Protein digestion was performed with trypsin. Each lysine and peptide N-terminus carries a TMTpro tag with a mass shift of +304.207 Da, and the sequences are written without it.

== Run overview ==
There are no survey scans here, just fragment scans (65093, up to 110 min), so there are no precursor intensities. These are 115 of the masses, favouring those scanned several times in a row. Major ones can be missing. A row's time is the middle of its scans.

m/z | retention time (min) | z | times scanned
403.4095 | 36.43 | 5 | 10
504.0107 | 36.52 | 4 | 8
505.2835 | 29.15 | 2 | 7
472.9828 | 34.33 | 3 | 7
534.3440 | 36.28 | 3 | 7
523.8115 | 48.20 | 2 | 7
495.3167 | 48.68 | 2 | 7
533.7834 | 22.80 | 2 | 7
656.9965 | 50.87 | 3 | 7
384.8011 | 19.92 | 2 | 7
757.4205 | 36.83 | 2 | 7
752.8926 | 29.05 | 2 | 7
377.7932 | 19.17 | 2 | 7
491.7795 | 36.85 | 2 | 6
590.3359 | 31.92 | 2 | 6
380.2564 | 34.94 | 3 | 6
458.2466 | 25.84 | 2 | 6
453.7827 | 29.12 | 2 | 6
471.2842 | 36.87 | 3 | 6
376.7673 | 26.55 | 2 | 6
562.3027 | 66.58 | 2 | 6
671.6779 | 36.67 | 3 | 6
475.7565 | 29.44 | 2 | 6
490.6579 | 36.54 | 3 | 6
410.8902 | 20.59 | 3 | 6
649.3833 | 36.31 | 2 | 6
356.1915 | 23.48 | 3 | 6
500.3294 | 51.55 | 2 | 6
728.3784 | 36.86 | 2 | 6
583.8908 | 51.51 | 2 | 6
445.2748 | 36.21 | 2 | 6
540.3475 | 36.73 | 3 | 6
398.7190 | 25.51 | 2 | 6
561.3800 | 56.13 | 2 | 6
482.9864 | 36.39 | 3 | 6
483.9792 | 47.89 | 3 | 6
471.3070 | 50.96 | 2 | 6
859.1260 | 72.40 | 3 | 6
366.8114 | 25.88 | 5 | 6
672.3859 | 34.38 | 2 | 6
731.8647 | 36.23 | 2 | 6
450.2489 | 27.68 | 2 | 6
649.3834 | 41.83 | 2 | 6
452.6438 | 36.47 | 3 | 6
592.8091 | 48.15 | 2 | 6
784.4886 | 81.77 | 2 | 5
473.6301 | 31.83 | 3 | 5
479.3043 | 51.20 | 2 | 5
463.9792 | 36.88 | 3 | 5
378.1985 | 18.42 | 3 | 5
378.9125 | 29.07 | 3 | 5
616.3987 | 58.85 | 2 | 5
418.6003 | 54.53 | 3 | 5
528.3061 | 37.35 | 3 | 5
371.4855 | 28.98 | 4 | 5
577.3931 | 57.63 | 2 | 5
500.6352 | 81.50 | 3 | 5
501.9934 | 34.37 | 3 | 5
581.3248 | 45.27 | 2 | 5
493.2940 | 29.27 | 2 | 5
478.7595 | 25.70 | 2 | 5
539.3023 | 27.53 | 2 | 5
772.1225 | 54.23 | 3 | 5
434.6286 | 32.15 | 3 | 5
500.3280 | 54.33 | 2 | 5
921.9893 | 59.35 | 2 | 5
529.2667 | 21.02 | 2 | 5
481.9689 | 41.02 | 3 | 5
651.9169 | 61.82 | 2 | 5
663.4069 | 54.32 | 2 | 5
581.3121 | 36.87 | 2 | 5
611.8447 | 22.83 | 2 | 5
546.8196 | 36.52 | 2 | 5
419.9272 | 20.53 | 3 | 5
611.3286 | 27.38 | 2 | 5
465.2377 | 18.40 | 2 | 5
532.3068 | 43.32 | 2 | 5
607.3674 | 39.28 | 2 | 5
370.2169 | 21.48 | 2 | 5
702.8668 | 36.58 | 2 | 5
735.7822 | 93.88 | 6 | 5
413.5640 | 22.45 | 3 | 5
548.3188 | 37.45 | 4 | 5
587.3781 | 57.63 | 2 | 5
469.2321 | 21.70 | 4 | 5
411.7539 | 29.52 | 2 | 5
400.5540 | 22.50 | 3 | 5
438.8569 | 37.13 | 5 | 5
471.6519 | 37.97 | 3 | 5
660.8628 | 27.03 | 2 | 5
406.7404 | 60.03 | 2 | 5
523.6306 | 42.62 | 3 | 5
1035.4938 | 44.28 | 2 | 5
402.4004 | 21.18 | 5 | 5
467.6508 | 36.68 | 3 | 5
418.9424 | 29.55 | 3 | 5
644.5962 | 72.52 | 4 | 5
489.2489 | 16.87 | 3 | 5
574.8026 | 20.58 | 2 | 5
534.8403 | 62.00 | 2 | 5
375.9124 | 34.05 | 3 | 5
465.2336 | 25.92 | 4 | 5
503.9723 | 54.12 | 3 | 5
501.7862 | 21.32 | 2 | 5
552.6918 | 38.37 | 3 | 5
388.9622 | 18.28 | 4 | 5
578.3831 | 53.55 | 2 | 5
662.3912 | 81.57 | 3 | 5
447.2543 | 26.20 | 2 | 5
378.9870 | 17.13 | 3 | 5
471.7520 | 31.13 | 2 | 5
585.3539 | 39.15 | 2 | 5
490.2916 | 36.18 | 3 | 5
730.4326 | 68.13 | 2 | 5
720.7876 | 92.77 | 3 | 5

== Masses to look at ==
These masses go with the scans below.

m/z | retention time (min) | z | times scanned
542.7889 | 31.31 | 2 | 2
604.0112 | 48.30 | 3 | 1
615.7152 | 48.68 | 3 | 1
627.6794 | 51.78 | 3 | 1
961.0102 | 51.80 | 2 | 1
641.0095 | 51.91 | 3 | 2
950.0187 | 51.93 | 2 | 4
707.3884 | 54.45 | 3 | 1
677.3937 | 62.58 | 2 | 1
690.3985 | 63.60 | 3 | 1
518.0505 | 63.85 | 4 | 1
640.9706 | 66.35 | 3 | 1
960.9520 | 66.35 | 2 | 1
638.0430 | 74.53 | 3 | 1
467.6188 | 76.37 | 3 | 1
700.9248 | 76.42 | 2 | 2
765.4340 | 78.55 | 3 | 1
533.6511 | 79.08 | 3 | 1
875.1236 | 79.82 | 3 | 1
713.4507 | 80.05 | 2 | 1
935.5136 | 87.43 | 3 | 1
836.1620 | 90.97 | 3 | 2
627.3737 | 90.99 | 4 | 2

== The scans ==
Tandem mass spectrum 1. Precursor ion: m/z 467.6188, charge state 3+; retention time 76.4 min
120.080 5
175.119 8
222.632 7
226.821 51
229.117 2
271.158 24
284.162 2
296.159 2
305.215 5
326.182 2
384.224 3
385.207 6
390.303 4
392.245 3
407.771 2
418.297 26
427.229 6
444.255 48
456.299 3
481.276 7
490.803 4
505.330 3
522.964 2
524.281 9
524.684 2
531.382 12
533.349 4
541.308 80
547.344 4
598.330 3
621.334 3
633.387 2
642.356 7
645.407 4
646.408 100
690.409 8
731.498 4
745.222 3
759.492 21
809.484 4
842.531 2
Interpreted peaks:
y1 175.119
y4 444.255
y4^2 222.632
y5 541.308
y5^2 271.158
y6 642.356
b1 418.297
b2 531.382
b3 646.408
b4 759.492
y4-NH3 427.229
y5-NH3 524.281
b5-H2O 842.531
a1 390.303
a4 731.498
internal-LD 229.117
internal-TPP 296.159
cleaved tag 305.215
Putative IDs:
* LLDLTPPTAR	99%

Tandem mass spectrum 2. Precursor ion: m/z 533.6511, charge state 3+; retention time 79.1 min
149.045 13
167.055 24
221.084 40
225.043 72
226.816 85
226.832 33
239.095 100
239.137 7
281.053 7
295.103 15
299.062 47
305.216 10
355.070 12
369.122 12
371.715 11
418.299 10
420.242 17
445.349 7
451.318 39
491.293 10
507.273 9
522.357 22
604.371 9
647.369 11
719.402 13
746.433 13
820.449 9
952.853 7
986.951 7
Interpreted peaks:
y1 451.318
y2 522.357
b1 491.293
b2 604.371
b3 719.402
b4 820.449
cleaved tag 305.216
Putative IDs:
* WLDTLGSAK	99%

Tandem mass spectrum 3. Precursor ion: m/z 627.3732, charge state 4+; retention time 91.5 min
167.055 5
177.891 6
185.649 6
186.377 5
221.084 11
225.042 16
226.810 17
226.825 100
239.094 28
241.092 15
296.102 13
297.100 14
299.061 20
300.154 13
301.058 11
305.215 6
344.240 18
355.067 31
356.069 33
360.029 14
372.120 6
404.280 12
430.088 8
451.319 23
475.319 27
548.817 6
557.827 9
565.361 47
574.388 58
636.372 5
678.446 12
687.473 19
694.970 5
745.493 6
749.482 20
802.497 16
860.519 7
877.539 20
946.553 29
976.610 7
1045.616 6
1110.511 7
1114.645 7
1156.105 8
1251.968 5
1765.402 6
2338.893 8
Interpreted peaks:
y1 451.319
y2 565.361
y3 678.446
y4 749.482
y5 877.539
y6 976.610
b1 404.280
b2 475.319
b3 574.388
b4 687.473
b5 802.497
b7 946.553
b8 1045.616
y5-NH3 860.519
b9-H2O 1114.645
internal-GEL 300.154
cleaved tag 305.215
Putative IDs:
* VAVLDSGVSVGELVQALNK	99%

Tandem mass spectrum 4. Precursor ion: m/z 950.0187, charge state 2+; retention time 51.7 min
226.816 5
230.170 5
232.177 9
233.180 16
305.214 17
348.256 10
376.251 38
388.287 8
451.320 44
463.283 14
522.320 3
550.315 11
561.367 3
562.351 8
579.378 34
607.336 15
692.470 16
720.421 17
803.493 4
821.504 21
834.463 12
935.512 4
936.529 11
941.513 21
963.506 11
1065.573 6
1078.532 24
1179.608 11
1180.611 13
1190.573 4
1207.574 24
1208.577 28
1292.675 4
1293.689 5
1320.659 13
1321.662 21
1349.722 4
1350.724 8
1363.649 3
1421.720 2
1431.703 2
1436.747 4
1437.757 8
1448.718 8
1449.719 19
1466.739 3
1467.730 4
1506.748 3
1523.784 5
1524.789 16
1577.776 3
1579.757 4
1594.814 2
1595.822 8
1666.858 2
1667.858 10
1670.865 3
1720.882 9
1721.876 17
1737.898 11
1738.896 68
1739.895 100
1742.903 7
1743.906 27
Interpreted peaks:
y1 451.320
y2 579.378
y4 821.504
y5 936.529
y6 1065.573
y7 1179.608
y9 1349.722
y10 1436.747
y11 1523.784
b1 376.251
b2 463.283
b3 550.315
b4 607.336
b5 720.421
b6 834.463
b7 963.506
b8 1078.532
b9 1207.574
b10 1320.659
b11 1448.718
y2-H2O 561.367
y2-NH3 562.351
y4-H2O 803.493
y11-NH3 1506.748
b11-NH3 1431.703
a1 348.256
a3 522.320
a7 935.512
prec-NH3^2 941.513
cleaved tag 305.214
y7+i 1180.611
b9+i 1208.577
b10+i 1321.662
Putative IDs:
* ASSGLNEDEIQK	99%

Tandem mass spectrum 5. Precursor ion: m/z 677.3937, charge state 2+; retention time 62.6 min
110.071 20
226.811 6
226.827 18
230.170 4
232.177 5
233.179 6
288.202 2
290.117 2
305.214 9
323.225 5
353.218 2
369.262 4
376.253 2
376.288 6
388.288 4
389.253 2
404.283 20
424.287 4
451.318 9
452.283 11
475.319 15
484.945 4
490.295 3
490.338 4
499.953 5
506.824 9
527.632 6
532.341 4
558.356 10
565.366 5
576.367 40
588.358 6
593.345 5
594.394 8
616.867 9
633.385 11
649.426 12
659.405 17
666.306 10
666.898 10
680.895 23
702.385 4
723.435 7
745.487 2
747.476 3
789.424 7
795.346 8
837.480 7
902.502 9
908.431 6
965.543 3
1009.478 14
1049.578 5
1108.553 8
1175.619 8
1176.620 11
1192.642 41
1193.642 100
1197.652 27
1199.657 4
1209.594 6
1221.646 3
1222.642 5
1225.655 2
Interpreted peaks:
y2 288.202
y3 389.253
y6 702.385
y7 789.424
y8 902.502
b1 452.283
b2 565.366
b4 723.435
b5 837.480
b6 965.543
a1 424.287
cleaved tag 305.214
Putative IDs:
* FLSANQTLR	90%
Further peaks fit a co-eluting peptide: KFQYGQHTVTLETGMMAR, 4+, precursor 677.36. Ions: y6 666.306, y7 795.346, y8 908.431, y9 1009.478, y10 1108.553, y11 1209.594

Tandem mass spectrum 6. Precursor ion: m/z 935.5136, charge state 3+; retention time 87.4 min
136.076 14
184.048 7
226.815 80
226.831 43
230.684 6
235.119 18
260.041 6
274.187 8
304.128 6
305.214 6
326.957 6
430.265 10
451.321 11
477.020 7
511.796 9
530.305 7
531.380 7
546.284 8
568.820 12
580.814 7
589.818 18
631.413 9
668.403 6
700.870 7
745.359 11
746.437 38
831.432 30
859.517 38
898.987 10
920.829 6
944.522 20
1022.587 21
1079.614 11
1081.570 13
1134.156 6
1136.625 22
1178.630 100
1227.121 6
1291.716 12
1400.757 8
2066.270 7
Interpreted peaks:
y5 530.305
y8 831.432
y9 944.522
y10 1081.570
y11 1178.630
y11^2 589.818
y12 1291.716
b3 631.413
b4 746.437
b5 859.517
b6 1022.587
b7 1079.614
b8 1136.625
b10 1400.757
y11-H2O^2 580.814
internal-PH 235.119
immonium Y 136.076
cleaved tag 305.214
Putative IDs:
* NLVDLYGGYTLLPHLATEQVGAR	99%

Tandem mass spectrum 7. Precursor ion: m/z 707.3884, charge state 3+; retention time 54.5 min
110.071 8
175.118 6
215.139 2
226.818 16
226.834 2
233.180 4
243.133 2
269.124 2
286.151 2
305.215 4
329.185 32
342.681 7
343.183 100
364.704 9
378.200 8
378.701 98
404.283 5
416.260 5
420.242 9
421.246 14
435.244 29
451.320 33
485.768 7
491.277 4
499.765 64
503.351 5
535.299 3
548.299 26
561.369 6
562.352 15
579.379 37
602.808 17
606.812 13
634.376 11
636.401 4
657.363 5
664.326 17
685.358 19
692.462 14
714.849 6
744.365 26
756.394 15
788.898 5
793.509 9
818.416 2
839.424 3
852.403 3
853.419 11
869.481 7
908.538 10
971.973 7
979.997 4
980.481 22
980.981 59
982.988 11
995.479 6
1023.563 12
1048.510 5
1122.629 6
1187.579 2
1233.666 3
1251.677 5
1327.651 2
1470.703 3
Interpreted peaks:
y1 451.320
y2 579.379
y3 692.462
y4 793.509
y5 908.538
y6 1023.563
y7 1122.629
y8 1251.677
b1 420.242
b2 491.277
b3 548.299
b4 685.358
b4^2 343.183
b5 756.394
b5^2 378.701
b6 869.481
b6^2 435.244
b7^2 499.765
b9^2 606.812
b10 1327.651
b10^2 664.326
b11^2 714.849
y2-H2O 561.369
y2-NH3 562.352
y8-H2O 1233.666
a4 657.363
internal-TI 215.139
internal-IE 243.133
immonium H 110.071
cleaved tag 305.215
Putative IDs:
* DAGHAIEVDDTIQK	99%
Further peaks fit a co-eluting peptide: LSEPADRETMAAELQR, 3+, precursor 707.70. Ions: y1 175.118, y3 416.260, b3 634.376, y7 818.416, y9 1048.510

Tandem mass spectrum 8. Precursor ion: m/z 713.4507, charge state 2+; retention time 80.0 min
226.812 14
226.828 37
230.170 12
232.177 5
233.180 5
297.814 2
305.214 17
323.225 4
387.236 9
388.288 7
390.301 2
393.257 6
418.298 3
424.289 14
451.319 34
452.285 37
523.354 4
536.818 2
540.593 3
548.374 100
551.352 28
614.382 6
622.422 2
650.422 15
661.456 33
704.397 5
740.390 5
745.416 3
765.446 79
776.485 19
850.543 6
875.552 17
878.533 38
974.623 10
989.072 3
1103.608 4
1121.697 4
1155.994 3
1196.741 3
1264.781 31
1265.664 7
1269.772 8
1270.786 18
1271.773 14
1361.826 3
Interpreted peaks:
y1 451.319
y2 548.374
y3 661.456
y4 776.485
y5 875.552
y6 974.623
b1 452.285
b2 551.352
b3 650.422
b4 765.446
b5 878.533
a1 424.289
a2 523.354
a3 622.422
a5 850.543
cleaved tag 305.214
Putative IDs:
* FVVDLPK	99%

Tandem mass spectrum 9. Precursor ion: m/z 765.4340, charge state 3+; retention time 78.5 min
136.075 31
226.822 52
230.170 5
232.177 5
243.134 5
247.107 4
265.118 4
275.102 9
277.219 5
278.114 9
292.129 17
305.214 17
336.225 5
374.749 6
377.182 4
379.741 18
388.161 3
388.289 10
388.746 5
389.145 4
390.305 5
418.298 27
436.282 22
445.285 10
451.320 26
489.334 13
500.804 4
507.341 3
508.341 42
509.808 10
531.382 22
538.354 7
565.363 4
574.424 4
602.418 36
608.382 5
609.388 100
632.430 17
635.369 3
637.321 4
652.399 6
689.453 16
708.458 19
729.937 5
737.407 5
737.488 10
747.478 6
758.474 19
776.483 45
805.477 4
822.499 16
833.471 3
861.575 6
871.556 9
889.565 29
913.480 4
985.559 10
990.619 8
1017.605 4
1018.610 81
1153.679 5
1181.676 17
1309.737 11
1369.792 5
Interpreted peaks:
y1 451.320
y2 508.341
y3 609.388
y4 708.458
y5 822.499
y6 985.559
b1 418.298
b2 531.382
b3 632.430
b4 689.453
b5 776.483
b6 889.565
b7 1018.610
b8 1181.676
b9 1309.737
y5-NH3 805.477
b5-H2O 758.474
b6-H2O 871.556
a1 390.305
a6 861.575
a7 990.619
a8 1153.679
internal-LE 243.134
internal-YN 278.114
internal-YQ 292.129
internal-YNV 377.182
immonium Y 136.075
cleaved tag 305.214
Putative IDs:
* LITGSLEYQYNVTGK	99%

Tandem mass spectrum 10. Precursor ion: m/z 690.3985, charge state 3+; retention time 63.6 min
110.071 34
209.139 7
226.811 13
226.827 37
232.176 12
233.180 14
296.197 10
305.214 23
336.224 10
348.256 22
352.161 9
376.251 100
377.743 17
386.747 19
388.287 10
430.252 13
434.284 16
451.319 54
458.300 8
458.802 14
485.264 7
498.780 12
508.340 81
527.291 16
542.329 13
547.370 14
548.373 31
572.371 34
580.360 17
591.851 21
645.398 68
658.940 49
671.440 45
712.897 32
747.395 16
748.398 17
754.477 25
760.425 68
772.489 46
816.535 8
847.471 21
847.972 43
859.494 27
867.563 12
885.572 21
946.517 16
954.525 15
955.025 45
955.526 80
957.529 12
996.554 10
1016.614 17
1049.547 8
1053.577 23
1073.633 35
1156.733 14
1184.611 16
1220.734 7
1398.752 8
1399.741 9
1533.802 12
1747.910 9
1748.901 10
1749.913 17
Interpreted peaks:
y1 451.319
y2 508.340
y3 645.398
y4 760.425
y5 859.494
y5^2 430.252
y6 996.554
y6^2 498.780
y7 1053.577
y7^2 527.291
y8 1184.611
y10 1398.752
y13^2 847.471
b1 376.251
b3 572.371
b4 671.440
b5 772.489
b6 885.572
b7 1016.614
b8 1073.633
b11^2 712.897
b5-H2O 754.477
b6-H2O 867.563
a1 348.256
internal-PVV 296.197
internal-HVD 352.161
immonium H 110.071
cleaved tag 305.214
y13^2+i 847.972
Putative IDs:
* APVVTIMGHVDHGK	99%

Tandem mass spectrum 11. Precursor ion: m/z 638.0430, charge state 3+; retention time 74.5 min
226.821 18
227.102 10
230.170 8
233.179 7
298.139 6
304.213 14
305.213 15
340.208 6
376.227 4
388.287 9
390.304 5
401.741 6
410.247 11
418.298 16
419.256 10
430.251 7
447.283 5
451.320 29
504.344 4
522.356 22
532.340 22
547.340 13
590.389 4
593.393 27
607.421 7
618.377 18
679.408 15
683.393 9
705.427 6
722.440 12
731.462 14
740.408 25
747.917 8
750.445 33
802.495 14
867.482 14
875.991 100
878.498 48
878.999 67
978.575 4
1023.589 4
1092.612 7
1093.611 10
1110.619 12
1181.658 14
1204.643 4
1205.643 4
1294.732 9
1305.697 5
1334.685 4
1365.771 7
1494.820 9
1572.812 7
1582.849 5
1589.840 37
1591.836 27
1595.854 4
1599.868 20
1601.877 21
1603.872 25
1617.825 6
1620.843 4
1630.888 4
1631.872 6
Interpreted peaks:
y1 451.320
y2 607.421
y2^2 304.213
y3 722.440
y6 1023.589
y7 1110.619
y8 1181.658
y9 1294.732
y10 1365.771
y10^2 683.393
y11 1494.820
y11^2 747.917
b1 418.298
b2 547.340
b3 618.377
b4 731.462
b5 802.495
b8 1093.611
b10 1305.697
y4-NH3^2 401.741
y5-NH3^2 430.251
y7-H2O 1092.612
a1 390.304
cleaved tag 305.213
Putative IDs:
* LEALASFGPDRK	99%

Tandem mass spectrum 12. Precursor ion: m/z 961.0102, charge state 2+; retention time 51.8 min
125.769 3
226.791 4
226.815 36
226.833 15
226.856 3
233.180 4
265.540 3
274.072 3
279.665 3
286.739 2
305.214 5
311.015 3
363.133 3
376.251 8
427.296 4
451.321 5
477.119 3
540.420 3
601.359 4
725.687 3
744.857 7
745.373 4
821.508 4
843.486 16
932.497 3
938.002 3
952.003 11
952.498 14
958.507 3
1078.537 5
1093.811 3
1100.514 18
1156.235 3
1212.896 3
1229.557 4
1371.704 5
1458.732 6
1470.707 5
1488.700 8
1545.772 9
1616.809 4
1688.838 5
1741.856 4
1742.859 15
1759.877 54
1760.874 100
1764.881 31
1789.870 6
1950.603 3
Against scan 4, this peptide measures about 21.98 Da heavier. The peaks in common include that scan's b1, y1 and y4. Moved by the same mass: that scan's b8 to 1100.514, b9 to 1229.557, b11 to 1470.707, y5 to 958.507, y9 to 1371.704.
Interpreted peaks:
y1 451.321
y4 821.508
y5 958.507
y9 1371.704
y10 1458.732
y11 1545.772
b1 376.251
b8 1100.514
b9 1229.557
b11 1470.707
prec-H2O^2 952.003
prec-NH3^2 952.498
cleaved tag 305.214
Putative IDs:
* ASSGLNEDEIQK plus a sodium ion in place of a proton (+21.982 Da), site not determined	90%

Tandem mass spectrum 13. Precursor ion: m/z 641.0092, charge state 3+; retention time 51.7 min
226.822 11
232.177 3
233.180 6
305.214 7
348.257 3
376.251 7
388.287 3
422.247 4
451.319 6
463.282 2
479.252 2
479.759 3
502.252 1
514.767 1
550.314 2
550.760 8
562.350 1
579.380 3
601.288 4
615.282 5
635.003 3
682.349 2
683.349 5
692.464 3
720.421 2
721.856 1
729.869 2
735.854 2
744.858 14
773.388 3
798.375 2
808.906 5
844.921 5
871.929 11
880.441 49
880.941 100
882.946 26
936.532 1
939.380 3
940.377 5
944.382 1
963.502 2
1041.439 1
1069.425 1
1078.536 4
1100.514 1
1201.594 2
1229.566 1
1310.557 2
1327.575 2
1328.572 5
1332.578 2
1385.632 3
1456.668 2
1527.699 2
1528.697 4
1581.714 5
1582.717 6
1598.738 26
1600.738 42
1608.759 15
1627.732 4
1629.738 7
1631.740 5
Interpreted peaks:
y1 451.319
y2 579.380
y3 692.464
y4^2 422.247
y5^2 479.759
y7 1201.594
y10^2 729.869
y11^2 773.388
b1 376.251
b2 463.282
b3 550.314
b5 720.421
b7 963.502
b8 1078.536
b9 1229.566
y2-NH3 562.350
a1 348.257
prec-H2O^3 635.003
cleaved tag 305.214
Putative IDs:
* ASSGLNEDEIQK with a sodium ion in place of a proton (+21.982 Da) (unlocalised)	40%
* none of these	60%

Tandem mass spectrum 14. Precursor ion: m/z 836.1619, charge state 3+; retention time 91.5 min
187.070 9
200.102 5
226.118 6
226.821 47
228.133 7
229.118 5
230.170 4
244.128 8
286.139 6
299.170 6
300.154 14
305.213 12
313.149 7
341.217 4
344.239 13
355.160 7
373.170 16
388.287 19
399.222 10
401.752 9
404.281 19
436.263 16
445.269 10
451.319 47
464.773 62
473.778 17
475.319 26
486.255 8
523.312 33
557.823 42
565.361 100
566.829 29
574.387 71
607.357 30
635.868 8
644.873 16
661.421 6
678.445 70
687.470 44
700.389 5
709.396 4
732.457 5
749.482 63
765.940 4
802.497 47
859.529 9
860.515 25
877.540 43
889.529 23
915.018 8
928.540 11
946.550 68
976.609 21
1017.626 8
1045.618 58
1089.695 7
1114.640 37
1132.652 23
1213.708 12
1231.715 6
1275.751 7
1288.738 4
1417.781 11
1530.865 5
Same neutral mass as scan 3, at another charge and at about the same time. Shared peaks include that scan's b7, b8, y1, y2, y3, y4, y5 and y6.
Interpreted peaks:
y1 451.319
y2 565.361
y3 678.445
y4 749.482
y5 877.540
y6 976.609
y7 1089.695
y9 1275.751
b1 404.281
b2 475.319
b3 574.387
b4 687.470
b5 802.497
b6 889.529
b7 946.550
b8 1045.618
b9 1132.652
b10 1231.715
b11 1288.738
b12 1417.781
b13 1530.865
y3-NH3 661.421
y4-NH3 732.457
y5-NH3 860.515
b7-H2O 928.540
b9-H2O 1114.640
b10-H2O 1213.708
a8 1017.626
internal-GE 187.070
internal-QA 200.102
internal-SGV-H2O 226.118
internal-VQ 228.133
internal-LD 229.118
internal-SGV 244.128
internal-VGE 286.139
internal-VQA 299.170
internal-GEL 300.154
internal-LVQ 341.217
internal-LDSG 373.170
internal-AVLD 399.222
cleaved tag 305.213
Putative IDs:
* VAVLDSGVSVGELVQALNK	99%

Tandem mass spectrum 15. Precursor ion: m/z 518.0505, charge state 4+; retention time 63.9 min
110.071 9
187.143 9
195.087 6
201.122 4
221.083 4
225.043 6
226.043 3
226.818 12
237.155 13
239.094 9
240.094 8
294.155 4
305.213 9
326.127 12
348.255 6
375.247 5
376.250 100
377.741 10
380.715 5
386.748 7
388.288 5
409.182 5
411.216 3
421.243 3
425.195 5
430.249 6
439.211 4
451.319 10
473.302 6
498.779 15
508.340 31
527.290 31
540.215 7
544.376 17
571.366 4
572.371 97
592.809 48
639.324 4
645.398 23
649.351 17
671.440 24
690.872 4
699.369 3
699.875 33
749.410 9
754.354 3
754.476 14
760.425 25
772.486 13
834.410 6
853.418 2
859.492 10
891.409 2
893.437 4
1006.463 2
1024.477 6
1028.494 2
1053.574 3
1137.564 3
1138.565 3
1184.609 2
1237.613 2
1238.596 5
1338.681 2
The same neutral mass as scan 10, in a different charge state and at about the same time. Shared peaks include scan 10's y3, y4, y5, y5^2, y6^2, y7, y7^2 and y8.
Interpreted peaks:
y1 451.319
y2 508.340
y3 645.398
y4 760.425
y4^2 380.715
y5 859.492
y5^2 430.249
y6^2 498.779
y7 1053.574
y7^2 527.290
y8 1184.609
y8^2 592.809
y9^2 649.351
y10^2 699.875
y11^2 749.410
b1 376.250
b2 473.302
b3 572.371
b4 671.440
b5 772.486
y5-H2O^2 421.243
y10-H2O^2 690.872
b5-H2O 754.476
a1 348.255
a3 544.376
internal-GH 195.087
internal-VT 201.122
internal-GHV 294.155
internal-MGH 326.127
internal-GHVD 409.182
internal-MGHV 425.195
internal-IMGH 439.211
immonium H 110.071
cleaved tag 305.213
Putative IDs:
* APVVTIMGHVDHGK	99%

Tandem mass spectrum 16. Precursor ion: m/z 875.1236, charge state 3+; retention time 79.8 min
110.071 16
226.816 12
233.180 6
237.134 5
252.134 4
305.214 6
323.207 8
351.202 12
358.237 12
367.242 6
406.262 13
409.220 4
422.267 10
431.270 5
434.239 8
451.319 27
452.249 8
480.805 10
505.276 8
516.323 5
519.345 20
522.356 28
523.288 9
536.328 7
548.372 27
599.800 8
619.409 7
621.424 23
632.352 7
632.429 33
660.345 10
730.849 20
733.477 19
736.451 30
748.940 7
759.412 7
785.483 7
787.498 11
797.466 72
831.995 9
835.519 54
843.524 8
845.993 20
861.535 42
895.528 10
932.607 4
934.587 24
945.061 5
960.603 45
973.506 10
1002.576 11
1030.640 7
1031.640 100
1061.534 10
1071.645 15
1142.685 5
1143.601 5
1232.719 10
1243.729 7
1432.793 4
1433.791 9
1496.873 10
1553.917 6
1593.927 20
Interpreted peaks:
y1 451.319
y2 548.372
y3 619.409
y5 787.498
b6 1061.534
b7^2 599.800
b9^2 730.849
immonium H 110.071
cleaved tag 305.214
Putative IDs:
* YAFNFNHFDYVNPAAPK	90%
Further peaks fit a co-eluting peptide: TLLTQVAPPGVTAHVVDVAK, 3+, precursor 875.53. Ions: b2 519.345, y2 522.356, y3 621.424, b3 632.429, b4 733.477, y4 736.451, y5 835.519, b5 861.535, y6 934.587, b6 960.603, b7 1031.640, y7 1071.645, y8 1142.685, y9 1243.729, y12 1496.873, b13 1553.917, y13 1593.927

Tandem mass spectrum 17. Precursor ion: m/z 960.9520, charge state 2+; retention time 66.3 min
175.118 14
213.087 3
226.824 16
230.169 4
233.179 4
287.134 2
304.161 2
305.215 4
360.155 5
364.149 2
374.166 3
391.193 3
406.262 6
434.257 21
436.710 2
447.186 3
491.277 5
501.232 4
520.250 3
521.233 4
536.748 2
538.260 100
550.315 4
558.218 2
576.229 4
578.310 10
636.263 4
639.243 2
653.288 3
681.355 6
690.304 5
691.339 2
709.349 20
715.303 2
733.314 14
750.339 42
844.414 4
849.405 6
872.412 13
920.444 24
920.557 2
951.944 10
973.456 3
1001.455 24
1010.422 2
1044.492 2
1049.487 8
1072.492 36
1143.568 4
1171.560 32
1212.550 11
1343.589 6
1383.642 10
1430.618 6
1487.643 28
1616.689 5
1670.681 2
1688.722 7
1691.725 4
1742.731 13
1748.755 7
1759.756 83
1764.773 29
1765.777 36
Interpreted peaks:
y1 175.118
y2 304.161
y3 391.193
y4 538.260
y5 653.288
y6 750.339
y7 849.405
y8 920.444
y9 1049.487
y10 1212.550
y11 1343.589
y12 1430.618
y13 1487.643
b1 434.257
b2 491.277
b3 578.310
b4 709.349
b5 872.412
b6 1001.455
b7 1072.492
b8 1171.560
b10 1383.642
y2-NH3 287.134
y3-NH3 374.166
y4-H2O 520.250
y4-NH3 521.233
y5-NH3 636.263
y6-NH3 733.314
b4-H2O 691.339
a1 406.262
a3 550.315
a4 681.355
a5 844.414
a6 973.456
a7 1044.492
a8 1143.568
prec-H2O^2 951.944
internal-PD 213.087
internal-PDF 360.155
internal-YEA 364.149
internal-PDFS 447.186
internal-PDFSE 576.229
cleaved tag 305.215
Putative IDs:
* EGSMYEAVPDFSER	99%

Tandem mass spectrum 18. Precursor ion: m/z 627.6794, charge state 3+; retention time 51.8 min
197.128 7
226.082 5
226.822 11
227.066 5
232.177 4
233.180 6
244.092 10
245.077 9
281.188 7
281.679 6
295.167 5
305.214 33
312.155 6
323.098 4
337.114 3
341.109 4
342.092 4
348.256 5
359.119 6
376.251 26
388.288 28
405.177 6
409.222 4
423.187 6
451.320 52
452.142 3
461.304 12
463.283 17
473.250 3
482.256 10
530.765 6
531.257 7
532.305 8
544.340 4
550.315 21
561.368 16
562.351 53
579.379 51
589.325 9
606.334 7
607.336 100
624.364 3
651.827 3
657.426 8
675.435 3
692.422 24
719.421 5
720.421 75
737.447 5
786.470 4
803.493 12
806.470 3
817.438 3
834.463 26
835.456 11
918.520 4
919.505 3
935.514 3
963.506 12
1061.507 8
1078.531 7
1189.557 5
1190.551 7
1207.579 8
Interpreted peaks: none
Putative IDs: no peptide assigned

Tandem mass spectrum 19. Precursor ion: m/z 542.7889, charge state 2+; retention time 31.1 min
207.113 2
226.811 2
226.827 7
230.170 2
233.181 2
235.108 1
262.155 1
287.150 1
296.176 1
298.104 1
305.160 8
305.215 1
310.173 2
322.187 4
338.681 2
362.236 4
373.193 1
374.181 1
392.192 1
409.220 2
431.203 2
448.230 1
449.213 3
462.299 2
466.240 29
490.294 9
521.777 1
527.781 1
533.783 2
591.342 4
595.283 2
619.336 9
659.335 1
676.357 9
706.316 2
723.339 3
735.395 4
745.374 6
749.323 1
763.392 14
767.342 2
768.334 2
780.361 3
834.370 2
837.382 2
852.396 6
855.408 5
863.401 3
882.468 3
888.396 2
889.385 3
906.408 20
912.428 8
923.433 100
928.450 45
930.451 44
Interpreted peaks:
y2 322.187
y3 409.220
y4 466.240
y5 595.283
y6 723.339
b1 362.236
b2 490.294
b3 619.336
b4 676.357
b5 763.392
y2-NH3 305.160
y3-NH3 392.192
y4-H2O 448.230
y4-NH3 449.213
y6-NH3 706.316
b4-NH3 659.335
b5-H2O 745.374
a2 462.299
a3 591.342
a5 735.395
prec-H2O^2 533.783
cleaved tag 305.215
Putative IDs:
* GQEGSFR	99%

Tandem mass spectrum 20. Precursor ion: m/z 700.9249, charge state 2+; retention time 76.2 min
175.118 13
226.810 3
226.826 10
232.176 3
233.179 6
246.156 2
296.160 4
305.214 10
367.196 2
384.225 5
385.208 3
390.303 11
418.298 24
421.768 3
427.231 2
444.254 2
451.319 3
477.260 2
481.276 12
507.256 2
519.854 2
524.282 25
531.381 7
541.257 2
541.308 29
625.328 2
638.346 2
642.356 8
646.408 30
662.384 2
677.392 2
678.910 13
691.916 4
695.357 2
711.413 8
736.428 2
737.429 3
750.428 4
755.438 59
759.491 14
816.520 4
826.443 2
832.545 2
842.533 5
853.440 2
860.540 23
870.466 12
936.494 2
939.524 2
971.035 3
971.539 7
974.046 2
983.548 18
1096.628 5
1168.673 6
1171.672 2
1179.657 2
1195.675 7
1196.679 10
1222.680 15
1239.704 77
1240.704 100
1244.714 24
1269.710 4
The same neutral mass as scan 1, in a different charge state and at about the same time. Recurring here: scan 1's b1, b2, b3, b4, y1, y4, y5 and y6.
Interpreted peaks:
y1 175.118
y2 246.156
y4 444.254
y5 541.308
y6 642.356
y7 755.438
y8 870.466
y9 983.548
b1 418.298
b2 531.381
b3 646.408
b4 759.491
b5 860.540
y4-NH3 427.231
y5-NH3 524.282
y6-NH3 625.328
y7-H2O 737.429
y8-NH3 853.440
b5-H2O 842.533
a1 390.303
a5 832.545
prec-H2O^2 691.916
internal-TPP 296.160
internal-PPTA 367.196
cleaved tag 305.214
Putative IDs:
* LLDLTPPTAR	99%

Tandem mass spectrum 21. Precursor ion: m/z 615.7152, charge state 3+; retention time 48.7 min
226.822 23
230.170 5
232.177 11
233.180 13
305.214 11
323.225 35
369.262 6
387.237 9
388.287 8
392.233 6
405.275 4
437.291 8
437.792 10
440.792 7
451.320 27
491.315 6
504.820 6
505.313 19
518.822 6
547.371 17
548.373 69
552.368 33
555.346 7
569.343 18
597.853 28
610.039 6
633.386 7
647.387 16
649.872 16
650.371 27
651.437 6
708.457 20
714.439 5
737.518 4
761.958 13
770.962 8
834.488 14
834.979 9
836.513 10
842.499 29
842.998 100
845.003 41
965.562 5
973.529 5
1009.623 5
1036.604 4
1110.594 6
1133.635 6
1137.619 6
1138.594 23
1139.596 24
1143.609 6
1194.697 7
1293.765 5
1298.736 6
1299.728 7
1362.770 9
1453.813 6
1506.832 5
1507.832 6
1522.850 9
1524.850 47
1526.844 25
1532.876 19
Interpreted peaks:
y1 451.320
y3 651.437
y4 708.457
y7 1009.623
y7^2 505.313
b5 836.513
b9 1194.697
prec-NH3^3 610.039
cleaved tag 305.214
Putative IDs:
* AAYLLSLTGTVK	40%
* none of these	60%

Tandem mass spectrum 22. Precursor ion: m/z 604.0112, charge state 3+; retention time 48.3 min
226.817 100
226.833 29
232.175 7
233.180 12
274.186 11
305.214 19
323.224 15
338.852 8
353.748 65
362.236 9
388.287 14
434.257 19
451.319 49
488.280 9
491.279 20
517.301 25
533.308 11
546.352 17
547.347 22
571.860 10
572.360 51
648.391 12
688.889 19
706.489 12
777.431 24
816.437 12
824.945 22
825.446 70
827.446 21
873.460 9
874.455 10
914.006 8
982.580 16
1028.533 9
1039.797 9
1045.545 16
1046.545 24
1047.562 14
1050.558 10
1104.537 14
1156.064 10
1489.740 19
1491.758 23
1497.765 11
Interpreted peaks:
y1 451.319
y3 706.489
y3^2 353.748
y6^2 517.301
y9^2 688.889
b1 434.257
b3 648.391
b4 777.431
b7 1104.537
cleaved tag 305.214
Putative IDs:
* ELTQ[+0.9840]PDDVRK	99%

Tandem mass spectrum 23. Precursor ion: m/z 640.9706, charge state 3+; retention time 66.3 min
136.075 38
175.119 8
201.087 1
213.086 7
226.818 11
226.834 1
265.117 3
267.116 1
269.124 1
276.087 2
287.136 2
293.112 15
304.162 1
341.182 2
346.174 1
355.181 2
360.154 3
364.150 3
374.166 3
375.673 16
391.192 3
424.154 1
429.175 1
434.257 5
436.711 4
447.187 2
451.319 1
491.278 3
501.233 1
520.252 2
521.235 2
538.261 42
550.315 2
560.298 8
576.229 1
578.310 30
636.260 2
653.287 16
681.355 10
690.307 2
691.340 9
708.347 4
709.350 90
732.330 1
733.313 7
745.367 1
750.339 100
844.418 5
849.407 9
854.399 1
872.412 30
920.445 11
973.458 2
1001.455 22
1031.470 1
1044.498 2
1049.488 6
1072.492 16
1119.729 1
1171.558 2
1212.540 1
Same neutral mass as scan 17, at another charge and at about the same time. Shared peaks include that scan's y3, y4, y5, y6, y7, y8, y9 and y10.
Interpreted peaks:
y1 175.119
y2 304.162
y3 391.192
y4 538.261
y5 653.287
y6 750.339
y6^2 375.673
y7 849.407
y8 920.445
y9 1049.488
y10 1212.540
b1 434.257
b2 491.278
b3 578.310
b4 709.350
b5 872.412
b6 1001.455
b7 1072.492
b8 1171.558
y2-NH3 287.136
y3-NH3 374.166
y4-H2O 520.252
y4-NH3 521.235
y5-NH3 636.260
y6-H2O 732.330
y6-NH3 733.313
y9-H2O 1031.470
b3-H2O 560.298
b4-H2O 691.340
b5-H2O 854.399
a3 550.315
a4 681.355
a5 844.418
a6 973.458
a7 1044.498
internal-EA 201.087
internal-PD 213.086
internal-YE-CO 265.117
internal-YE 293.112
internal-PDF 360.154
internal-YEA 364.150
internal-MYE 424.154
internal-PDFS 447.187
internal-PDFSE 576.229
immonium Y 136.075
Putative IDs:
* EGSMYEAVPDFSER	99%

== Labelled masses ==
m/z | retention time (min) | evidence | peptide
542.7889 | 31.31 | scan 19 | GQEGSFR
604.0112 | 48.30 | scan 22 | ELTQ[+0.9840]PDDVRK
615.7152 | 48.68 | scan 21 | AAYLLSLTGTVK (only a guess)
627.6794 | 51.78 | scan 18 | not assigned
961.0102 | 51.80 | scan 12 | ASSGLNEDEIQK + a sodium ion in place of a proton (+21.982 Da) (site open)
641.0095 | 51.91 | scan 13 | ASSGLNEDEIQK and a sodium ion in place of a proton (+21.982 Da), position not fixed by the fragments (only a guess)
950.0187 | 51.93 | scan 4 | ASSGLNEDEIQK
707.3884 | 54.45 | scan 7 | DAGHAIEVDDTIQK
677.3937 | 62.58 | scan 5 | FLSANQTLR
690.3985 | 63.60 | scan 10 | APVVTIMGHVDHGK
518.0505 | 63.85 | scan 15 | APVVTIMGHVDHGK
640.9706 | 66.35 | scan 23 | EGSMYEAVPDFSER
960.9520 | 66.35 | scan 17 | EGSMYEAVPDFSER
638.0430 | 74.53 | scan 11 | LEALASFGPDRK
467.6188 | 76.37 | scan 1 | LLDLTPPTAR
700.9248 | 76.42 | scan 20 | LLDLTPPTAR
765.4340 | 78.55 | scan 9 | LITGSLEYQYNVTGK
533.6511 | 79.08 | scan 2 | WLDTLGSAK
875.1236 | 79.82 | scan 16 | YAFNFNHFDYVNPAAPK
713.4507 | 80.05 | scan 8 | FVVDLPK
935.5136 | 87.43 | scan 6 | NLVDLYGGYTLLPHLATEQVGAR
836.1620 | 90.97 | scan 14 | VAVLDSGVSVGELVQALNK
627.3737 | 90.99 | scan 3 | VAVLDSGVSVGELVQALNK